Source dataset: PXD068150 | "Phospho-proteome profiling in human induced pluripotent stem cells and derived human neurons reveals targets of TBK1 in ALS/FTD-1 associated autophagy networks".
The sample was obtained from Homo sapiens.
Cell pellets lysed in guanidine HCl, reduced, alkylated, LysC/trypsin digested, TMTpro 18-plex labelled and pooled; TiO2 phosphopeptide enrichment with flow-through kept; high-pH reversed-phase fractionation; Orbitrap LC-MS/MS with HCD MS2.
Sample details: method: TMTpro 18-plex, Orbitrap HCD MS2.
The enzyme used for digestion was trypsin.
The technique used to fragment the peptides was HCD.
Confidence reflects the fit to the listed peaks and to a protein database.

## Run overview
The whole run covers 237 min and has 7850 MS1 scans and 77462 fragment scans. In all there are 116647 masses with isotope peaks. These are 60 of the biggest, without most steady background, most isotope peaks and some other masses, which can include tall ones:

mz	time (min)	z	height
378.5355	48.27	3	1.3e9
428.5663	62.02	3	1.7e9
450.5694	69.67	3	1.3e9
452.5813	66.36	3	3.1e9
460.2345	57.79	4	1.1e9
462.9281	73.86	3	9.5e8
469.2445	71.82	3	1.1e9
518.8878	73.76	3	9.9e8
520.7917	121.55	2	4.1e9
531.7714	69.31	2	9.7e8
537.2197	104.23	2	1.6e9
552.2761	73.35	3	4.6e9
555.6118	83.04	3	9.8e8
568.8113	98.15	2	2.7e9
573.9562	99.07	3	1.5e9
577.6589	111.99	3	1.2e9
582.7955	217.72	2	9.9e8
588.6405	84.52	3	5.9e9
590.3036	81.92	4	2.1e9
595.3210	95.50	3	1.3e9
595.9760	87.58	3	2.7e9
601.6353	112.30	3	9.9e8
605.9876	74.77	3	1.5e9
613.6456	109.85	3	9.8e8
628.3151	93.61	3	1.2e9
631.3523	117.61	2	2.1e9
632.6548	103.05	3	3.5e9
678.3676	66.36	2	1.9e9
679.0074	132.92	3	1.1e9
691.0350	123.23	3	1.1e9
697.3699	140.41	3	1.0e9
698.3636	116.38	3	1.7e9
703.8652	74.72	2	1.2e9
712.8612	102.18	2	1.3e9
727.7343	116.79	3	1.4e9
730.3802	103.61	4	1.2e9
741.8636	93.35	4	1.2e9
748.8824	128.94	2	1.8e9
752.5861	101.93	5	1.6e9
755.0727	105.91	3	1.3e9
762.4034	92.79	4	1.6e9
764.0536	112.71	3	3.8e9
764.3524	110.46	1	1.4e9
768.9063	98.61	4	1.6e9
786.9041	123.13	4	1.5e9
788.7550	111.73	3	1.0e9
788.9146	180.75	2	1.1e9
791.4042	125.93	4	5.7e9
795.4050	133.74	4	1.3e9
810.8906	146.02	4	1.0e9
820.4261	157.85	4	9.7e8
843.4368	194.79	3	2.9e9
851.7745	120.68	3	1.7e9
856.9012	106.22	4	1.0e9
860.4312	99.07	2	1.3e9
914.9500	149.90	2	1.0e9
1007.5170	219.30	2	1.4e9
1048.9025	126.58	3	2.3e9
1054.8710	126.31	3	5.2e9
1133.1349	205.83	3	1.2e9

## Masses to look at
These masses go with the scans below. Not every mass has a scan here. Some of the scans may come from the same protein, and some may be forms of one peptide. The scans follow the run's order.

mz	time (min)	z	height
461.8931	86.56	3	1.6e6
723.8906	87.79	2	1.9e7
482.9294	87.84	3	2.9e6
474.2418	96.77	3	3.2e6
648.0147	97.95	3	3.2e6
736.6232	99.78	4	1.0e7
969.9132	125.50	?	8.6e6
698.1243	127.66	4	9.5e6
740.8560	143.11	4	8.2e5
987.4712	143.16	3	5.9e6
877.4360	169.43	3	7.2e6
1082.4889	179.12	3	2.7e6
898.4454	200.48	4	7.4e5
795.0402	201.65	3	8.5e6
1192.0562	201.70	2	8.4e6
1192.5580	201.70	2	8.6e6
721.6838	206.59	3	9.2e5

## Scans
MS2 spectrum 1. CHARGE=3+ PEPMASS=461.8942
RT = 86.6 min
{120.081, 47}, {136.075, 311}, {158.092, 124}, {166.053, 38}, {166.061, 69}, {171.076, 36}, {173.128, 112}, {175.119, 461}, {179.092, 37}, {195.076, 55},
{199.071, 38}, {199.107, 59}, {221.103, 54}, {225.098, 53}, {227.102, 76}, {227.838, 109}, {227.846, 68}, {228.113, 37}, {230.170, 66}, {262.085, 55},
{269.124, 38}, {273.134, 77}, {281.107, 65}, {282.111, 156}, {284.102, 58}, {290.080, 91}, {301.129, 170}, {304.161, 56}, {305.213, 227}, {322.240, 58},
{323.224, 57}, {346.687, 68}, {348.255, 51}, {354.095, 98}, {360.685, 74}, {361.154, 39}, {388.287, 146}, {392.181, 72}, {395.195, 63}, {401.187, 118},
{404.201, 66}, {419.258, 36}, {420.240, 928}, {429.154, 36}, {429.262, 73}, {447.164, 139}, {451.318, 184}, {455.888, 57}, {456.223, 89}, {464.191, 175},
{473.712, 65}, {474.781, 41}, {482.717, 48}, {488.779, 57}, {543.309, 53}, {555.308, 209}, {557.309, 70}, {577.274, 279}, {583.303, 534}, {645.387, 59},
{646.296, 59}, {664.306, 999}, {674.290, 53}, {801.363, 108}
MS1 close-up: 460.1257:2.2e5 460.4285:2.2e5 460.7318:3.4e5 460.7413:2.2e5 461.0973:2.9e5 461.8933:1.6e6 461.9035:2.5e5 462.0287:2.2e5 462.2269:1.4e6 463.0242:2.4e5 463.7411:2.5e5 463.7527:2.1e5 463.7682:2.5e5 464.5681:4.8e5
Marked peaks:
- 175.119: y1 +R
- 304.161: y2 +E
- 464.191: y3 +C(+57.02)
- 577.274: y4 +L
- 664.306: y5 +S
- 801.363: y6 +H
- 401.187: y6²⁺
- 482.717: y7²⁺ +Y
- 420.240: b1 +(+304.21)-D
- 583.303: b2 +Y
- 360.685: b3²⁺ +H
- 404.201: b4²⁺ +S
- 158.092: y1-NH3
- 447.164: y3-NH3
- 646.296: y5-H2O
- 392.181: y6-H2O²⁺
- 473.712: y7-H2O²⁺
- 395.195: b4-H2O²⁺
- 555.308: a2
- 455.888: prec-H2O³⁺
- 225.098: internal HS
- 262.085: internal C(+57.02)E-CO
- 273.134: internal YH-CO
- 290.080: internal C(+57.02)E
- 301.129: internal YH
- 361.154: internal SLC(+57.02)
- 136.075: immonium Y
- 305.213: whole tag
- 456.223: prec-H2O³⁺ M+1
Best hit: (+304.21)-DYHSLC(+57.02)ER - 0.99

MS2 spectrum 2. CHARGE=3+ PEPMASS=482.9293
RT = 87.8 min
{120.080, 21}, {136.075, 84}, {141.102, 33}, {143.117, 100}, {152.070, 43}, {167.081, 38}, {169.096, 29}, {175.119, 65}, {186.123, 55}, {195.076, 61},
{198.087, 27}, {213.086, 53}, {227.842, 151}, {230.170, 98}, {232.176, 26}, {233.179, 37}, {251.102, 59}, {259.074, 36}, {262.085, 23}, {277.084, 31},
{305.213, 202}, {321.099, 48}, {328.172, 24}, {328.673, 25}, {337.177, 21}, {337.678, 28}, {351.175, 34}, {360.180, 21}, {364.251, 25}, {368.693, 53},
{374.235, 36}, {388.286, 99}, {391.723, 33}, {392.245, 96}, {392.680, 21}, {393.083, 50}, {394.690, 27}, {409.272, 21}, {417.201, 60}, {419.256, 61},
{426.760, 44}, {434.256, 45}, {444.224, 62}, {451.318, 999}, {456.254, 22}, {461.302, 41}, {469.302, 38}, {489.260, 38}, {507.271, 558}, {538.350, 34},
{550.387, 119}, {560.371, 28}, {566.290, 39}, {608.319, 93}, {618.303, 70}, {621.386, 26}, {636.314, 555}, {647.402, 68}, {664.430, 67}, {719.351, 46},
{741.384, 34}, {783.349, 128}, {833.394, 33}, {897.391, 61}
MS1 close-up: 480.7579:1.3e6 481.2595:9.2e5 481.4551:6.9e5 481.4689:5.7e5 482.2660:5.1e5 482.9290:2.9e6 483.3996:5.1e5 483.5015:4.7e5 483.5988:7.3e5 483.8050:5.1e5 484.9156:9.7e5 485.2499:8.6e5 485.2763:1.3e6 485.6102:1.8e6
Marked peaks:
- 451.318: y1 +K(+304.21)
- 550.387: y2 +V
- 664.430: y3 +N
- 392.245: b1 +(+304.21)-S
- 507.271: b2 +D
- 636.314: b3 +E
- 783.349: b4 +M(+15.99)
- 897.391: b5 +N
- 647.402: y3-NH3
- 489.260: b2-H2O
- 618.303: b3-H2O
- 719.351: b4-CH4SO
- 833.394: b5-CH4SO
- 364.251: a1
- 608.319: a3
- 259.074: internal EM(+15.99)-H2O
- 262.085: internal M(+15.99)N
- 277.084: internal EM(+15.99)
- 305.213: whole tag
Best hit: (+304.21)-SDEM(+15.99)NVK(+304.21) - 0.99

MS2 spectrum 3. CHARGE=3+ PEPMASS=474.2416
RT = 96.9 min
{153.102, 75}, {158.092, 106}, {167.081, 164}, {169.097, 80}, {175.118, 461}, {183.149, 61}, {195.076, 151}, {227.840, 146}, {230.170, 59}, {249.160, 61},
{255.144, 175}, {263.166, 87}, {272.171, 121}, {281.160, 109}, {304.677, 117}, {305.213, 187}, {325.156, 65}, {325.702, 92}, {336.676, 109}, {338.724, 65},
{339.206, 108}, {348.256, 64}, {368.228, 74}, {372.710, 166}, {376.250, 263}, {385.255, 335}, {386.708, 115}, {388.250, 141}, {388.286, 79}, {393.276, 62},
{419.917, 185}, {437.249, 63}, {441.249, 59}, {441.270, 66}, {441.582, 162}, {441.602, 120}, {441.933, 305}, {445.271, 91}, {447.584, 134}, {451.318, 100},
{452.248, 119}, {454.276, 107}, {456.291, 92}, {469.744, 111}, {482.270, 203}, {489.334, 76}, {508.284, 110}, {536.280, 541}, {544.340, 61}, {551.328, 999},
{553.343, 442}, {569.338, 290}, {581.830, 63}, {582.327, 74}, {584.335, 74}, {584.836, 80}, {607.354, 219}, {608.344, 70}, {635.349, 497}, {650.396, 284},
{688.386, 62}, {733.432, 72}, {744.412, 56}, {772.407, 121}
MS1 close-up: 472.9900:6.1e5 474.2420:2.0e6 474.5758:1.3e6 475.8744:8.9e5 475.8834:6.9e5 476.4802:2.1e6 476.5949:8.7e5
Marked peaks:
- 175.118: y1 +R
- 385.255: y3 +PL
- 325.156: y5²⁺ +PS(+79.97)
- 376.250: b1 +(+304.21)-A
- 536.280: b2 +C(+57.02)
- 635.349: b3 +V
- 772.407: b4 +H
- 386.708: b4²⁺
- 158.092: y1-NH3
- 368.228: y3-NH3
- 454.276: y4-H3PO4
- 551.328: y5-H3PO4
- 688.386: y6-H3PO4
- 469.744: b6-H3PO4²⁺
- 348.256: a1
- 508.284: a2
- 607.354: a3
- 744.412: a4
- 441.582: prec-H3PO4³⁺
- 305.213: whole tag
Best hit: (+304.21)-AC(+57.02)VHPS(+79.97)PLR - 0.95

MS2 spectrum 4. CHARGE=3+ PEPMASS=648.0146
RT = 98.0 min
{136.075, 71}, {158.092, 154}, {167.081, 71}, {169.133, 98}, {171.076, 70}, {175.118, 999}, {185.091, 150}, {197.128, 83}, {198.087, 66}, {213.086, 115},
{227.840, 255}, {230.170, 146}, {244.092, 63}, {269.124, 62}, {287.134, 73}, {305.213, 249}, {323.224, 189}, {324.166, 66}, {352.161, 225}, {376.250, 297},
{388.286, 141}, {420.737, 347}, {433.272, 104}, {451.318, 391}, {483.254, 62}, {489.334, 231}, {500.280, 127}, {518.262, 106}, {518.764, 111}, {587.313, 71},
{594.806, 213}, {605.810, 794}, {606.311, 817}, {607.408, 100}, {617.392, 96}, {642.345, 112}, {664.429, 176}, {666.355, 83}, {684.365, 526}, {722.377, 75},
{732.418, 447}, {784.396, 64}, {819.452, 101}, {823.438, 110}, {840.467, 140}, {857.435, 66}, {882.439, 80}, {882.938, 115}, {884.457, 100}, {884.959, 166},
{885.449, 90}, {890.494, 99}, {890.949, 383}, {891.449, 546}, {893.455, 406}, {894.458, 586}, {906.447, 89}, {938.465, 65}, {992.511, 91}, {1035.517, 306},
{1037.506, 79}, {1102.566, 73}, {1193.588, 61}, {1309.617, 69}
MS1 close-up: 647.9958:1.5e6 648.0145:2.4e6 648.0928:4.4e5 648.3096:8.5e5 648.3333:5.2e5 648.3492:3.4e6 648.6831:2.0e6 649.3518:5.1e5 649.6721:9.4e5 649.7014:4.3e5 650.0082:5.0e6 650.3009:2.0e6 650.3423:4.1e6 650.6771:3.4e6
Marked peaks:
- 175.118: y1 +R
- 500.280: y4 +PVE
- 587.313: y5 +S
- 684.365: y6 +P
- 840.467: y7 +R
- 420.737: y7²⁺
- 605.810: y11²⁺
- 376.250: b1 +(+304.21)-A
- 489.334: b2 +L
- 617.392: b3 +Q
- 732.418: b4 +D
- 819.452: b5 +S
- 890.494: b6 +A
- 1102.566: b8 +PD
- 884.457: b14²⁺
- 158.092: y1-NH3
- 287.134: y2-NH3
- 483.254: y4-NH3
- 666.355: y6-H2O
- 823.438: y7-NH3
- 938.465: y8-NH3
- 1035.517: y9-NH3
- 518.262: y9-NH3²⁺
- 1193.588: y11-NH3
- 167.081: internal PS-H2O
- 169.133: internal PV-CO
- 185.091: internal PS
- 197.128: internal PV
- 213.086: internal PD
- 244.092: internal QD
- 305.213: whole tag
- 518.764: y9-NH3²⁺ M+1
- 606.311: y11²⁺ M+1
- 884.959: b14²⁺ M+1
Best hit: (+304.21)-ALQDSAPDRPSPVER - 0.99

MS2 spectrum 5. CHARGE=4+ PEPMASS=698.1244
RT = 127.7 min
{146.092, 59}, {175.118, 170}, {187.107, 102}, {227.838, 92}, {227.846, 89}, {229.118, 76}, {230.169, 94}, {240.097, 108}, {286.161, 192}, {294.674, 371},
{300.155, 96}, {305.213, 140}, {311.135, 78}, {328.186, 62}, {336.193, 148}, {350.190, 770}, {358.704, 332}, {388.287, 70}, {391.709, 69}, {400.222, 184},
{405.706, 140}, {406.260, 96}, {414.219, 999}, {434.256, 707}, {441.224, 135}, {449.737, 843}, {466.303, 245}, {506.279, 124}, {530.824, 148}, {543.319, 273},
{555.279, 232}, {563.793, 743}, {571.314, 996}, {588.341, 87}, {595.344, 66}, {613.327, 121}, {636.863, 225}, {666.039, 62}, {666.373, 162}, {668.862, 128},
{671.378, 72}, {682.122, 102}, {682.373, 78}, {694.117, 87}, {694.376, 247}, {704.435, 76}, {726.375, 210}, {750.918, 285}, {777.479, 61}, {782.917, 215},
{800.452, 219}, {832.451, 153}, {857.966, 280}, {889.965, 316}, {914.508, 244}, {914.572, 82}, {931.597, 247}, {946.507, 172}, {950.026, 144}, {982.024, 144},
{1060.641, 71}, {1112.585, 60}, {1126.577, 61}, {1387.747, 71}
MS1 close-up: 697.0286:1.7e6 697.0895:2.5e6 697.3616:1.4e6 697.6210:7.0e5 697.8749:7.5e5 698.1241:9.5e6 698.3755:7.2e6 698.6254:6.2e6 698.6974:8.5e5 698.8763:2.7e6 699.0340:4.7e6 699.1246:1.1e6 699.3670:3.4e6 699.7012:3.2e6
Marked peaks:
- 175.118: y1 +R
- 931.597: y5
- 466.303: y5²⁺
- 1060.641: y6 +E
- 530.824: y6²⁺
- 595.344: y7²⁺ +E
- 668.862: y8²⁺ +M(+15.99)
- 726.375: y9²⁺ +D
- 782.917: y10²⁺ +L
- 832.451: y11²⁺ +V
- 889.965: y12²⁺ +D
- 946.507: y13²⁺ +L
- 982.024: y14²⁺ +A
- 434.256: b1 +(+304.21)-E
- 571.314: b2 +H
- 286.161: b2²⁺
- 350.190: b3²⁺ +Q
- 414.219: b4²⁺ +Q
- 449.737: b5²⁺ +A
- 506.279: b6²⁺ +L
- 1126.577: b7 +D
- 563.793: b7²⁺
- 613.327: b8²⁺ +V
- 704.435: y3-NH3
- 914.572: y5-NH3
- 636.863: y8-CH4SO²⁺
- 1387.747: y9-CH4SO
- 694.376: y9-CH4SO²⁺
- 750.918: y10-CH4SO²⁺
- 800.452: y11-CH4SO²⁺
- 857.966: y12-CH4SO²⁺
- 914.508: y13-CH4SO²⁺
- 950.026: y14-CH4SO²⁺
- 405.706: b4-NH3²⁺
- 441.224: b5-NH3²⁺
- 555.279: b7-NH3²⁺
- 406.260: a1
- 543.319: a2
- 671.378: a3
- 682.122: prec-CH4SO⁴⁺
- 229.118: internal LD
- 300.155: internal ALD
- 328.186: internal LDV
- 305.213: whole tag
- 682.373: prec-CH4SO⁴⁺ M+1
Best hit: (+304.21)-EHQQALDVLDM(+15.99)EEPINK(+304.21)R - 0.99

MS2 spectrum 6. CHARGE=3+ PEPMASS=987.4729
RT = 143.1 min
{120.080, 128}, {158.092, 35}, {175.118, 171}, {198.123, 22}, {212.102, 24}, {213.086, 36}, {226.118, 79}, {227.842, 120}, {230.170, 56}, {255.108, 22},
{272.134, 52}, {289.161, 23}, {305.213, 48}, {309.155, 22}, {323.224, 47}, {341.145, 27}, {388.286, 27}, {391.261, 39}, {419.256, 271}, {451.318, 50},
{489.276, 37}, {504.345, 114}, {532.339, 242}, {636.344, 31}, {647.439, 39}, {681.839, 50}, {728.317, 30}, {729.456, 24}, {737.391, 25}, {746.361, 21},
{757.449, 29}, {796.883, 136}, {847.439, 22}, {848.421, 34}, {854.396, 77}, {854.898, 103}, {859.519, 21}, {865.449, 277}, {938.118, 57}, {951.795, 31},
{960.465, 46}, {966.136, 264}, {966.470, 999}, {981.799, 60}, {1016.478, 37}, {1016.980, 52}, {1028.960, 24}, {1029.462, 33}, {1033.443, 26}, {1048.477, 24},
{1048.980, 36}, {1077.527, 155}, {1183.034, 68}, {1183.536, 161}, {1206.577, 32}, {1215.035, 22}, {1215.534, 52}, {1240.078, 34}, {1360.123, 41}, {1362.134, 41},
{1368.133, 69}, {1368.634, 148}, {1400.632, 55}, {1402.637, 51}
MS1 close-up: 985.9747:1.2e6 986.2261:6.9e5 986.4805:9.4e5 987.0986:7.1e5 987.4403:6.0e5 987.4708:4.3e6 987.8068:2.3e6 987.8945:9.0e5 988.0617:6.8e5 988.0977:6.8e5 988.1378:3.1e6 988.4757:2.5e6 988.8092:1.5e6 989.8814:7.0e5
Marked peaks:
- 175.118: y1 +R
- 289.161: y2 +N
- 489.276: y4 +SL
- 636.344: y5 +F
- 737.391: y6 +T
- 865.449: y7 +Q
- 1077.527: y9 +PD
- 1206.577: y10 +E
- 681.839: y11²⁺ +R
- 746.361: y12²⁺ +E
- 796.883: y13²⁺ +T
- 854.396: y14²⁺ +D
- 1028.960: y17²⁺ +SFD
- 1215.035: y20²⁺ +PQM(+15.99)
- 419.256: b1 +(+304.21)-N
- 532.339: b2 +I
- 757.449: b4 +PQ
- 1368.634: b9
- 1048.477: b15²⁺
- 158.092: y1-NH3
- 272.134: y2-NH3
- 847.439: y7-H2O
- 848.421: y7-NH3
- 1183.034: y20-CH4SO²⁺
- 391.261: a1
- 504.345: a2
- 729.456: a4
- 966.136: prec-CH4SO³⁺
- 981.799: prec-NH3³⁺
- 198.123: internal PQ-CO
- 213.086: internal PD
- 226.118: internal PQ
- 341.145: internal PDQ
- 120.080: immonium F
- 305.213: whole tag
- 854.898: y14²⁺ M+1
- 1029.462: y17²⁺ M+1
- 1048.980: b15²⁺ M+1
- 1183.536: y20-CH4SO²⁺ M+1
- 1215.534: y20²⁺ M+1
Best hit: (+304.21)-NIPQM(+15.99)SFDDTEREPDQTFSLNR - 0.99

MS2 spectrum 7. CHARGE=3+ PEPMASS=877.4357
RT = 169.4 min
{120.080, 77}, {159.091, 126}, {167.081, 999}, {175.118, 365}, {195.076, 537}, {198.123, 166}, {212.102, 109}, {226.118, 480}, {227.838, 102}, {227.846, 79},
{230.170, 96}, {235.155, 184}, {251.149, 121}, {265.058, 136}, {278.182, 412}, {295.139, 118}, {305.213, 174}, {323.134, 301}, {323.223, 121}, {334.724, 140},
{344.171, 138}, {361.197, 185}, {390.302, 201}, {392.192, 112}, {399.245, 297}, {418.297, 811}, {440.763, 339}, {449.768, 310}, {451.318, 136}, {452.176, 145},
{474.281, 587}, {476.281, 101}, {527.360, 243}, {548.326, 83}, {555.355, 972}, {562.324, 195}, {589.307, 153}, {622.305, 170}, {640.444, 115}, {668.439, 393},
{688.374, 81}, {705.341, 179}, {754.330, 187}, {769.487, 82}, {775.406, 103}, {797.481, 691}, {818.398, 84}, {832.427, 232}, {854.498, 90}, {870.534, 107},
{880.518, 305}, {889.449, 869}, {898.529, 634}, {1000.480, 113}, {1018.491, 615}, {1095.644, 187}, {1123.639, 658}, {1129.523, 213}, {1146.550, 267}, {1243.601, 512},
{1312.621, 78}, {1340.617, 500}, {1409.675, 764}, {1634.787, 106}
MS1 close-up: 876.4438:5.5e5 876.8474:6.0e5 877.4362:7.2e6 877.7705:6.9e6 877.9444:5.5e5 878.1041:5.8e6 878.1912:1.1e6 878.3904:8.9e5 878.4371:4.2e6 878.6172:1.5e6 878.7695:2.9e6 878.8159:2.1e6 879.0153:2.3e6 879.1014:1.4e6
Marked peaks:
- 175.118: y1 +R
- 361.197: y2 +W
- 474.281: y3 +I
- 589.307: y4 +D
- 688.374: y5 +V
- 775.406: y6 +S
- 832.427: y7 +G
- 889.449: y8 +G
- 1018.491: y9 +E
- 1146.550: y10 +Q
- 1243.601: y11 +P
- 622.305: y11²⁺
- 754.330: y13²⁺ +PS(+79.97)
- 418.297: b1 +(+304.21)-L
- 555.355: b2 +H
- 278.182: b2²⁺
- 668.439: b3 +L
- 334.724: b3²⁺
- 797.481: b4 +E
- 399.245: b4²⁺
- 898.529: b5 +T
- 449.768: b5²⁺
- 1123.639: b7 +PQ
- 562.324: b7²⁺
- 344.171: y2-NH3
- 1000.480: y9-H2O
- 1129.523: y10-NH3
- 1312.621: y12-H3PO4
- 1409.675: y13-H3PO4
- 705.341: y13-H3PO4²⁺
- 1634.787: y15-H3PO4
- 880.518: b5-H2O
- 440.763: b5-H2O²⁺
- 390.302: a1
- 527.360: a2
- 640.444: a3
- 769.487: a4
- 870.534: a5
- 1095.644: a7
- 198.123: internal PQ-CO
- 226.118: internal PQ
- 251.149: internal HL
- 265.058: internal PS(+79.97)
- 159.091: immonium W
- 305.213: whole tag
Best hit: (+304.21)-LHLETPQPS(+79.97)PQEGGSVDIWR - 0.99

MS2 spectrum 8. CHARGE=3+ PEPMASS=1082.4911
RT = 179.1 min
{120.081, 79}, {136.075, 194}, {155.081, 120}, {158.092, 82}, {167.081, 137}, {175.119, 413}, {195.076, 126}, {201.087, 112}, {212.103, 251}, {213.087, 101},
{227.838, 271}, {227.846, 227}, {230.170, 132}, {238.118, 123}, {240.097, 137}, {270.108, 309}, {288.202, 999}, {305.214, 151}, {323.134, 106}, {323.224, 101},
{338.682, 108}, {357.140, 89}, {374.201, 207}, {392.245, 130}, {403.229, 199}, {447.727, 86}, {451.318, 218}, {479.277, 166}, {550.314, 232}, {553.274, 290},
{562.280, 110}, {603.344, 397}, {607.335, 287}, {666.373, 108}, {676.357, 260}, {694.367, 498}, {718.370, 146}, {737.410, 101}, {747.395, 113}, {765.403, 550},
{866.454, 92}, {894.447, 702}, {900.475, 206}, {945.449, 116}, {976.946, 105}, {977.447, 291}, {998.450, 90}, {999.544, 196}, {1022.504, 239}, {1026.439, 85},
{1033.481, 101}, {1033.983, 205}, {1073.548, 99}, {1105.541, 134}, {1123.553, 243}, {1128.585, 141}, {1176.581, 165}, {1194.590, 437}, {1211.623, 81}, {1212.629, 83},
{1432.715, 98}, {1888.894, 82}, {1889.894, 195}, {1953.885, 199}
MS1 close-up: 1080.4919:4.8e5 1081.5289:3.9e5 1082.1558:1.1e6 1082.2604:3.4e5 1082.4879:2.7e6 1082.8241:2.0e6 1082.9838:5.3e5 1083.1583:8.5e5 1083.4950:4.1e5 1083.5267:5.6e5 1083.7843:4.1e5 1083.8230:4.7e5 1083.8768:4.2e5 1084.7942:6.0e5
Marked peaks:
- 175.119: y1 +R
- 288.202: y2 +L
- 403.229: y3 +D
- 603.344: y5 +SL
- 718.370: y6 +D
- 998.450: y8 +S(+79.97)L
- 392.245: b1 +(+304.21)-S
- 479.277: b2 +S
- 550.314: b3 +A
- 607.335: b4 +G
- 694.367: b5 +S
- 765.403: b6 +A
- 894.447: b7 +E
- 1022.504: b8 +Q
- 1123.553: b9 +T
- 1194.590: b10 +A
- 158.092: y1-NH3
- 900.475: y8-H3PO4
- 999.544: y9-H3PO4
- 1128.585: y10-H3PO4
- 976.946: y18-H3PO4²⁺
- 676.357: b5-H2O
- 747.395: b6-H2O
- 1105.541: b9-H2O
- 1176.581: b10-H2O
- 666.373: a5
- 737.410: a6
- 866.454: a7
- 155.081: internal PG
- 201.087: internal AE
- 270.108: internal PGD
- 357.140: internal PGDS
- 136.075: immonium Y
- 305.214: whole tag
- 977.447: y18-H3PO4²⁺ M+1
Best hit: (+304.21)-SSAGSAEQTAPGDSTGYM(+15.99)EVS(+79.97)LDSLDLR as its M+1 isotope - 0.98

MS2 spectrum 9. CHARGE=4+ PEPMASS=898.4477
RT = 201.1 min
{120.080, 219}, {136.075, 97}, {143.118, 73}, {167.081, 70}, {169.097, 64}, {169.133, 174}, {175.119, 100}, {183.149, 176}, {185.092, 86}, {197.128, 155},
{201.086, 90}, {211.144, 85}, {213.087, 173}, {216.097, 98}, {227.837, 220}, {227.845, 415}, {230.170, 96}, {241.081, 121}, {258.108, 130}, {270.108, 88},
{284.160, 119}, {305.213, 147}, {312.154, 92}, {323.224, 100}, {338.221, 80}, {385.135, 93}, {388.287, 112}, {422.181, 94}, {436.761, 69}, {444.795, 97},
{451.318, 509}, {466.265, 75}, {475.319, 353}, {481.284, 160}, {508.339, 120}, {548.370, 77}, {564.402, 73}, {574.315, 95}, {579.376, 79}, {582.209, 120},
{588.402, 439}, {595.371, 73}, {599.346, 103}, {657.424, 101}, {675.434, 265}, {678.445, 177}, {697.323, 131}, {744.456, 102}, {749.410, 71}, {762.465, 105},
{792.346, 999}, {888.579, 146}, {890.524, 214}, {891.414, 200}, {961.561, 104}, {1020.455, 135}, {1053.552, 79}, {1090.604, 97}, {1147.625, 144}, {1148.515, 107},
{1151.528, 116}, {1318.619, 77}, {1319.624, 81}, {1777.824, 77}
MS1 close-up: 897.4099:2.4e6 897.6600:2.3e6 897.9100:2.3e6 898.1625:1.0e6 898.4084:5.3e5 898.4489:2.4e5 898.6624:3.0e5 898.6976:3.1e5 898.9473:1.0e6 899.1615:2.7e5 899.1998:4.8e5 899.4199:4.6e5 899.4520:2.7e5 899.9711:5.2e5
Marked peaks:
- 175.119: y1 +R
- 422.181: y3 +SC(+57.02)
- 582.209: y4 +C(+57.02)
- 792.346: y6 +PL
- 891.414: y7 +V
- 1020.455: y8 +E
- 1148.515: y9 +Q
- 1318.619: y11 +GL
- 475.319: b2 +(+304.21)-GI
- 588.402: b3 +L
- 675.434: b4 +S
- 762.465: b5 +S
- 890.524: b6 +Q
- 961.561: b7 +A
- 1090.604: b8 +E
- 1147.625: b9 +G
- 657.424: b4-H2O
- 744.456: b5-H2O
- 258.108: internal AEG
- 270.108: internal N(+0.98)GP
- 312.154: internal PDV
- 385.135: internal N(+0.98)GPD
- 305.213: whole tag
- 1319.624: y11 M+1
Best hit: (+304.21)-GILSSQAEGLAN(+0.98)GPDVLETDGLQEVPLC(+57.02)SC(+57.02)R - 0.90; or (+304.21)-GILSSQAEGLANGPDVLETDGLQEVPLC(+57.02)SC(+57.02)R as its M+1 isotope - 0.10

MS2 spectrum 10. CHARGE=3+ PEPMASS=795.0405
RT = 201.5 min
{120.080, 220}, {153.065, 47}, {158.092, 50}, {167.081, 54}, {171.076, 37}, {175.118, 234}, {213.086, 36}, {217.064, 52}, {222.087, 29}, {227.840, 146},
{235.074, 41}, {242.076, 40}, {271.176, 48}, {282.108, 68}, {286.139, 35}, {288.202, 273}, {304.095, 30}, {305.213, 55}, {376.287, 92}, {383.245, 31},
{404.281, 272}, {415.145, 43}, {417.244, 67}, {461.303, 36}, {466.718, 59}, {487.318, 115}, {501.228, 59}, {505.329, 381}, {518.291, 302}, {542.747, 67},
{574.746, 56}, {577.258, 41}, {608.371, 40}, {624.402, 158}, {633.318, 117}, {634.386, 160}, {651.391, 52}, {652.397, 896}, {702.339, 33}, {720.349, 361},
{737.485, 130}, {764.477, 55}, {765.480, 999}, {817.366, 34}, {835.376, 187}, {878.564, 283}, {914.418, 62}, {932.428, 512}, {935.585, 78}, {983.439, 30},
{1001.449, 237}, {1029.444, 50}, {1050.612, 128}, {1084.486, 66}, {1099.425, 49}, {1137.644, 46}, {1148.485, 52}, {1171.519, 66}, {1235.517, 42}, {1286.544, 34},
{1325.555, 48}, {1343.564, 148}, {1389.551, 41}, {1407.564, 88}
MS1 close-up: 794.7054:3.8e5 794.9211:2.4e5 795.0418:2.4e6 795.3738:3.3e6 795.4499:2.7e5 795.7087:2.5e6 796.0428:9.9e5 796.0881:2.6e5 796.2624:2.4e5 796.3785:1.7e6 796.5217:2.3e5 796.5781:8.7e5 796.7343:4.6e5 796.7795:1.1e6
Marked peaks:
- 175.118: y1 +R
- 288.202: y2 +L
- 417.244: y3 +E
- 518.291: y4 +T
- 633.318: y5 +D
- 720.349: y6 +S
- 835.376: y7 +D
- 932.428: y8 +P
- 466.718: y8²⁺
- 1099.425: y9 +S(+79.97)
- 404.281: b1 +(+304.21)-V
- 505.329: b2 +T
- 652.397: b3 +F
- 765.480: b4 +L
- 878.564: b5 +I
- 935.585: b6 +G
- 1050.612: b7 +D
- 1137.644: b8 +S
- 158.092: y1-NH3
- 271.176: y2-NH3
- 702.339: y6-H2O
- 817.366: y7-H2O
- 914.418: y8-H2O
- 1001.449: y9-H3PO4
- 501.228: y9-H3PO4²⁺
- 1148.485: y10-H3PO4
- 574.746: y10-H3PO4²⁺
- 1235.517: y11-H3PO4
- 1407.564: y13-H3PO4
- 487.318: b2-H2O
- 634.386: b3-H2O
- 376.287: a1
- 624.402: a3
- 737.485: a4
- 213.086: internal PD
- 217.064: internal SM(+15.99)-H2O
- 235.074: internal SM(+15.99)
- 286.139: internal IGD
- 415.145: internal PDSD
- 120.080: immonium F
- 305.213: whole tag
Best hit: (+304.21)-VTFLIGDSM(+15.99)S(+79.97)PDSDTELR - 0.99

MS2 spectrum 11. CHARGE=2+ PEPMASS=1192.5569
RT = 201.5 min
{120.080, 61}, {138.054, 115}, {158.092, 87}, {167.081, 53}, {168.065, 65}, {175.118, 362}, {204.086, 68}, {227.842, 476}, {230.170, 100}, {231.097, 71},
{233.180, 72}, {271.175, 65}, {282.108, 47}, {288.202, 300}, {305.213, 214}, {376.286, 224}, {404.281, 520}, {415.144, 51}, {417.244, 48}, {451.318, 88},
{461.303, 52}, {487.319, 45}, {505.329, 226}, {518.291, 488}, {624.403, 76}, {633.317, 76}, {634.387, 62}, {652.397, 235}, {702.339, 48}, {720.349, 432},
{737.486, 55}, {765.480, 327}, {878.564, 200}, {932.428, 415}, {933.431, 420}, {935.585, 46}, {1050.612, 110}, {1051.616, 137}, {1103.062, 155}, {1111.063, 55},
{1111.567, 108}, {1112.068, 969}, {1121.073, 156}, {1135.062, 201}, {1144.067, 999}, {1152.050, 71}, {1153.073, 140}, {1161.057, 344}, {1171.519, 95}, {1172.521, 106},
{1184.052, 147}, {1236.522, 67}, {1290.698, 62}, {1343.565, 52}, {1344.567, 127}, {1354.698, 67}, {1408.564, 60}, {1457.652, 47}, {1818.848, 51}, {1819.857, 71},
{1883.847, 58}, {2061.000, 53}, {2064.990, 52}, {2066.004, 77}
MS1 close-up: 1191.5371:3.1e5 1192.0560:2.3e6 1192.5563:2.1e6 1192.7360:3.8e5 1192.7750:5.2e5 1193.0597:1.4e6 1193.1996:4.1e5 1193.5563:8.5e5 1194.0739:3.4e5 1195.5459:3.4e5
Marked peaks:
- 175.118: y1 +R
- 288.202: y2 +L
- 417.244: y3 +E
- 518.291: y4 +T
- 633.317: y5 +D
- 720.349: y6 +S
- 932.428: y8 +PD
- 404.281: b1 +(+304.21)-V
- 505.329: b2 +T
- 652.397: b3 +F
- 765.480: b4 +L
- 878.564: b5 +I
- 935.585: b6 +G
- 1050.612: b7 +D
- 158.092: y1-NH3
- 271.175: y2-NH3
- 702.339: y6-H2O
- 487.319: b2-H2O
- 634.387: b3-H2O
- 376.286: a1
- 624.403: a3
- 737.486: a4
- 231.097: internal TE
- 415.144: internal PDSD
- 120.080: immonium F
- 305.213: whole tag
- 933.431: y8 M+1
- 1051.616: b7 M+1
Best hit: (+304.21)-VTFLIGDSM(+15.99)S(+79.97)PDSDTELR as its M+1 isotope - 0.55; or (+304.21)-VTFLIGDS(+79.97)M(+15.99)SPDSDTELR as its M+1 isotope - 0.45
The doubt is over which residue is modified.

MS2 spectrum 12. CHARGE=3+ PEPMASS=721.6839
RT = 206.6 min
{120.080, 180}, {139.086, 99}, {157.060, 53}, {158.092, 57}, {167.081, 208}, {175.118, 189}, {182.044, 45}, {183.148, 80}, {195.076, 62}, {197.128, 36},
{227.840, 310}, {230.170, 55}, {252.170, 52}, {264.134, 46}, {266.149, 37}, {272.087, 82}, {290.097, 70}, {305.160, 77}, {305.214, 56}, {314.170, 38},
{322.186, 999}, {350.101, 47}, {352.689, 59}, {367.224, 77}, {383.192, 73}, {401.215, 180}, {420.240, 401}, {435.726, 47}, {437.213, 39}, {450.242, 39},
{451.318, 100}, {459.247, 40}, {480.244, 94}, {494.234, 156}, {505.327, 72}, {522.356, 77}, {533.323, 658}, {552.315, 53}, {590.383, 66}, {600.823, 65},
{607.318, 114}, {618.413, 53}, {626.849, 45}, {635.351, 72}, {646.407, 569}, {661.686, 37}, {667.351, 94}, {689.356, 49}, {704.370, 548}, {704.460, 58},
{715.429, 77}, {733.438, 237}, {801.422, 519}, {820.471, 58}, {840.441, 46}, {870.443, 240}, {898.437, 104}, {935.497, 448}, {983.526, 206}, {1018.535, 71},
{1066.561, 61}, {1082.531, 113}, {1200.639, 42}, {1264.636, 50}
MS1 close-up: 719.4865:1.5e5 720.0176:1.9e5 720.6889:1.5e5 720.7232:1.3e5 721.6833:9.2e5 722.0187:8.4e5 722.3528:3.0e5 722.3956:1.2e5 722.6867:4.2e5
Marked peaks:
- 175.118: y1 +R
- 322.186: y2 +F
- 437.213: y3 +D
- 494.234: y4 +G
- 607.318: y5 +L
- 704.370: y6 +P
- 352.689: y6²⁺
- 801.422: y7 +P
- 401.215: y7²⁺
- 420.240: b1 +(+304.21)-D
- 533.323: b2 +L
- 646.407: b3 +L
- 733.438: b4 +S
- 820.471: b5 +S
- 935.497: b6 +D
- 1082.531: b7 +M(+15.99)
- 158.092: y1-NH3
- 305.160: y2-NH3
- 870.443: y8-H3PO4
- 435.726: y8-H3PO4²⁺
- 983.526: y9-H3PO4
- 715.429: b4-H2O
- 1018.535: b7-CH4SO
- 1264.636: b9-H3PO4
- 505.327: a2
- 618.413: a3
- 272.087: internal SSD-H2O
- 290.097: internal SSD
- 350.101: internal SDM(+15.99)
- 383.192: internal PLGD
- 480.244: internal PPLGD
- 120.080: immonium F
- 305.214: whole tag
Best hit: (+304.21)-DLLSSDM(+15.99)IS(+79.97)PPLGDFR - 0.99

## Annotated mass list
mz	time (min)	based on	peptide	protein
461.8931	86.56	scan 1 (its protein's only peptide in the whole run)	(+304.21)-DYHSLC(+57.02)ER	GRK6 (rests on one peptide)
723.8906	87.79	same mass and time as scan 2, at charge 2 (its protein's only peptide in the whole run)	(+304.21)-SDEM(+15.99)NVK(+304.21)	MYL6 (rests on one peptide)
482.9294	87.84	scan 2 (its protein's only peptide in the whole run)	(+304.21)-SDEM(+15.99)NVK(+304.21)	MYL6 (rests on one peptide)
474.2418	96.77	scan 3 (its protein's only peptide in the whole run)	(+304.21)-AC(+57.02)VHPS(+79.97)PLR	KMT5C (rests on one peptide)
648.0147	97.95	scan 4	(+304.21)-ALQDSAPDRPSPVER	EHMT1
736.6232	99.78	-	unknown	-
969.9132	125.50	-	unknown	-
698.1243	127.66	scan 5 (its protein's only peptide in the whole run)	(+304.21)-EHQQALDVLDM(+15.99)EEPINK(+304.21)R	CDC16 (rests on one peptide)
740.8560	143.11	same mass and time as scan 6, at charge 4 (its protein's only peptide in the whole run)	(+304.21)-NIPQM(+15.99)SFDDTEREPDQTFSLNR	PITHD1 (rests on one peptide)
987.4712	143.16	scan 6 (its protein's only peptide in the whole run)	(+304.21)-NIPQM(+15.99)SFDDTEREPDQTFSLNR	PITHD1 (rests on one peptide)
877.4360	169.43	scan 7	(+304.21)-LHLETPQPS(+79.97)PQEGGSVDIWR	CDC42EP2
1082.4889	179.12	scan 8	(+304.21)-SSAGSAEQTAPGDSTGYM(+15.99)EVS(+79.97)LDSLDLR as its M+1 isotope	EHMT1
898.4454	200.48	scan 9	(+304.21)-GILSSQAEGLAN(+0.98)GPDVLETDGLQEVPLC(+57.02)SC(+57.02)R (modification uncertain)	EHMT1
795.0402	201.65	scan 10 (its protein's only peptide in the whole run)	(+304.21)-VTFLIGDSM(+15.99)S(+79.97)PDSDTELR	FNIP1 (rests on one peptide)
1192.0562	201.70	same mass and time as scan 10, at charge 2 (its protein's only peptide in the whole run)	(+304.21)-VTFLIGDSM(+15.99)S(+79.97)PDSDTELR	FNIP1 (rests on one peptide)
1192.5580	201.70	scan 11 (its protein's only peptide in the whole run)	(+304.21)-VTFLIGDSM(+15.99)S(+79.97)PDSDTELR as its M+1 isotope (site uncertain)	FNIP1 (rests on one peptide)
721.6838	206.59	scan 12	(+304.21)-DLLSSDM(+15.99)IS(+79.97)PPLGDFR	CDC42EP2

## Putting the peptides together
- Scans 4, 8 and 9: 3 peptides of Histone-lysine N-methyltransferase EHMT1 (EHMT1, Q9H9B1). These scans cover residues 463-490, 493-523 and 994-1008 of its 1298 residues.
- Scans 7 and 12: 2 peptides of Cdc42 effector protein 2 (CDC42EP2, O14613). These scans cover residues 23-38 and 133-152 of its 210 residues.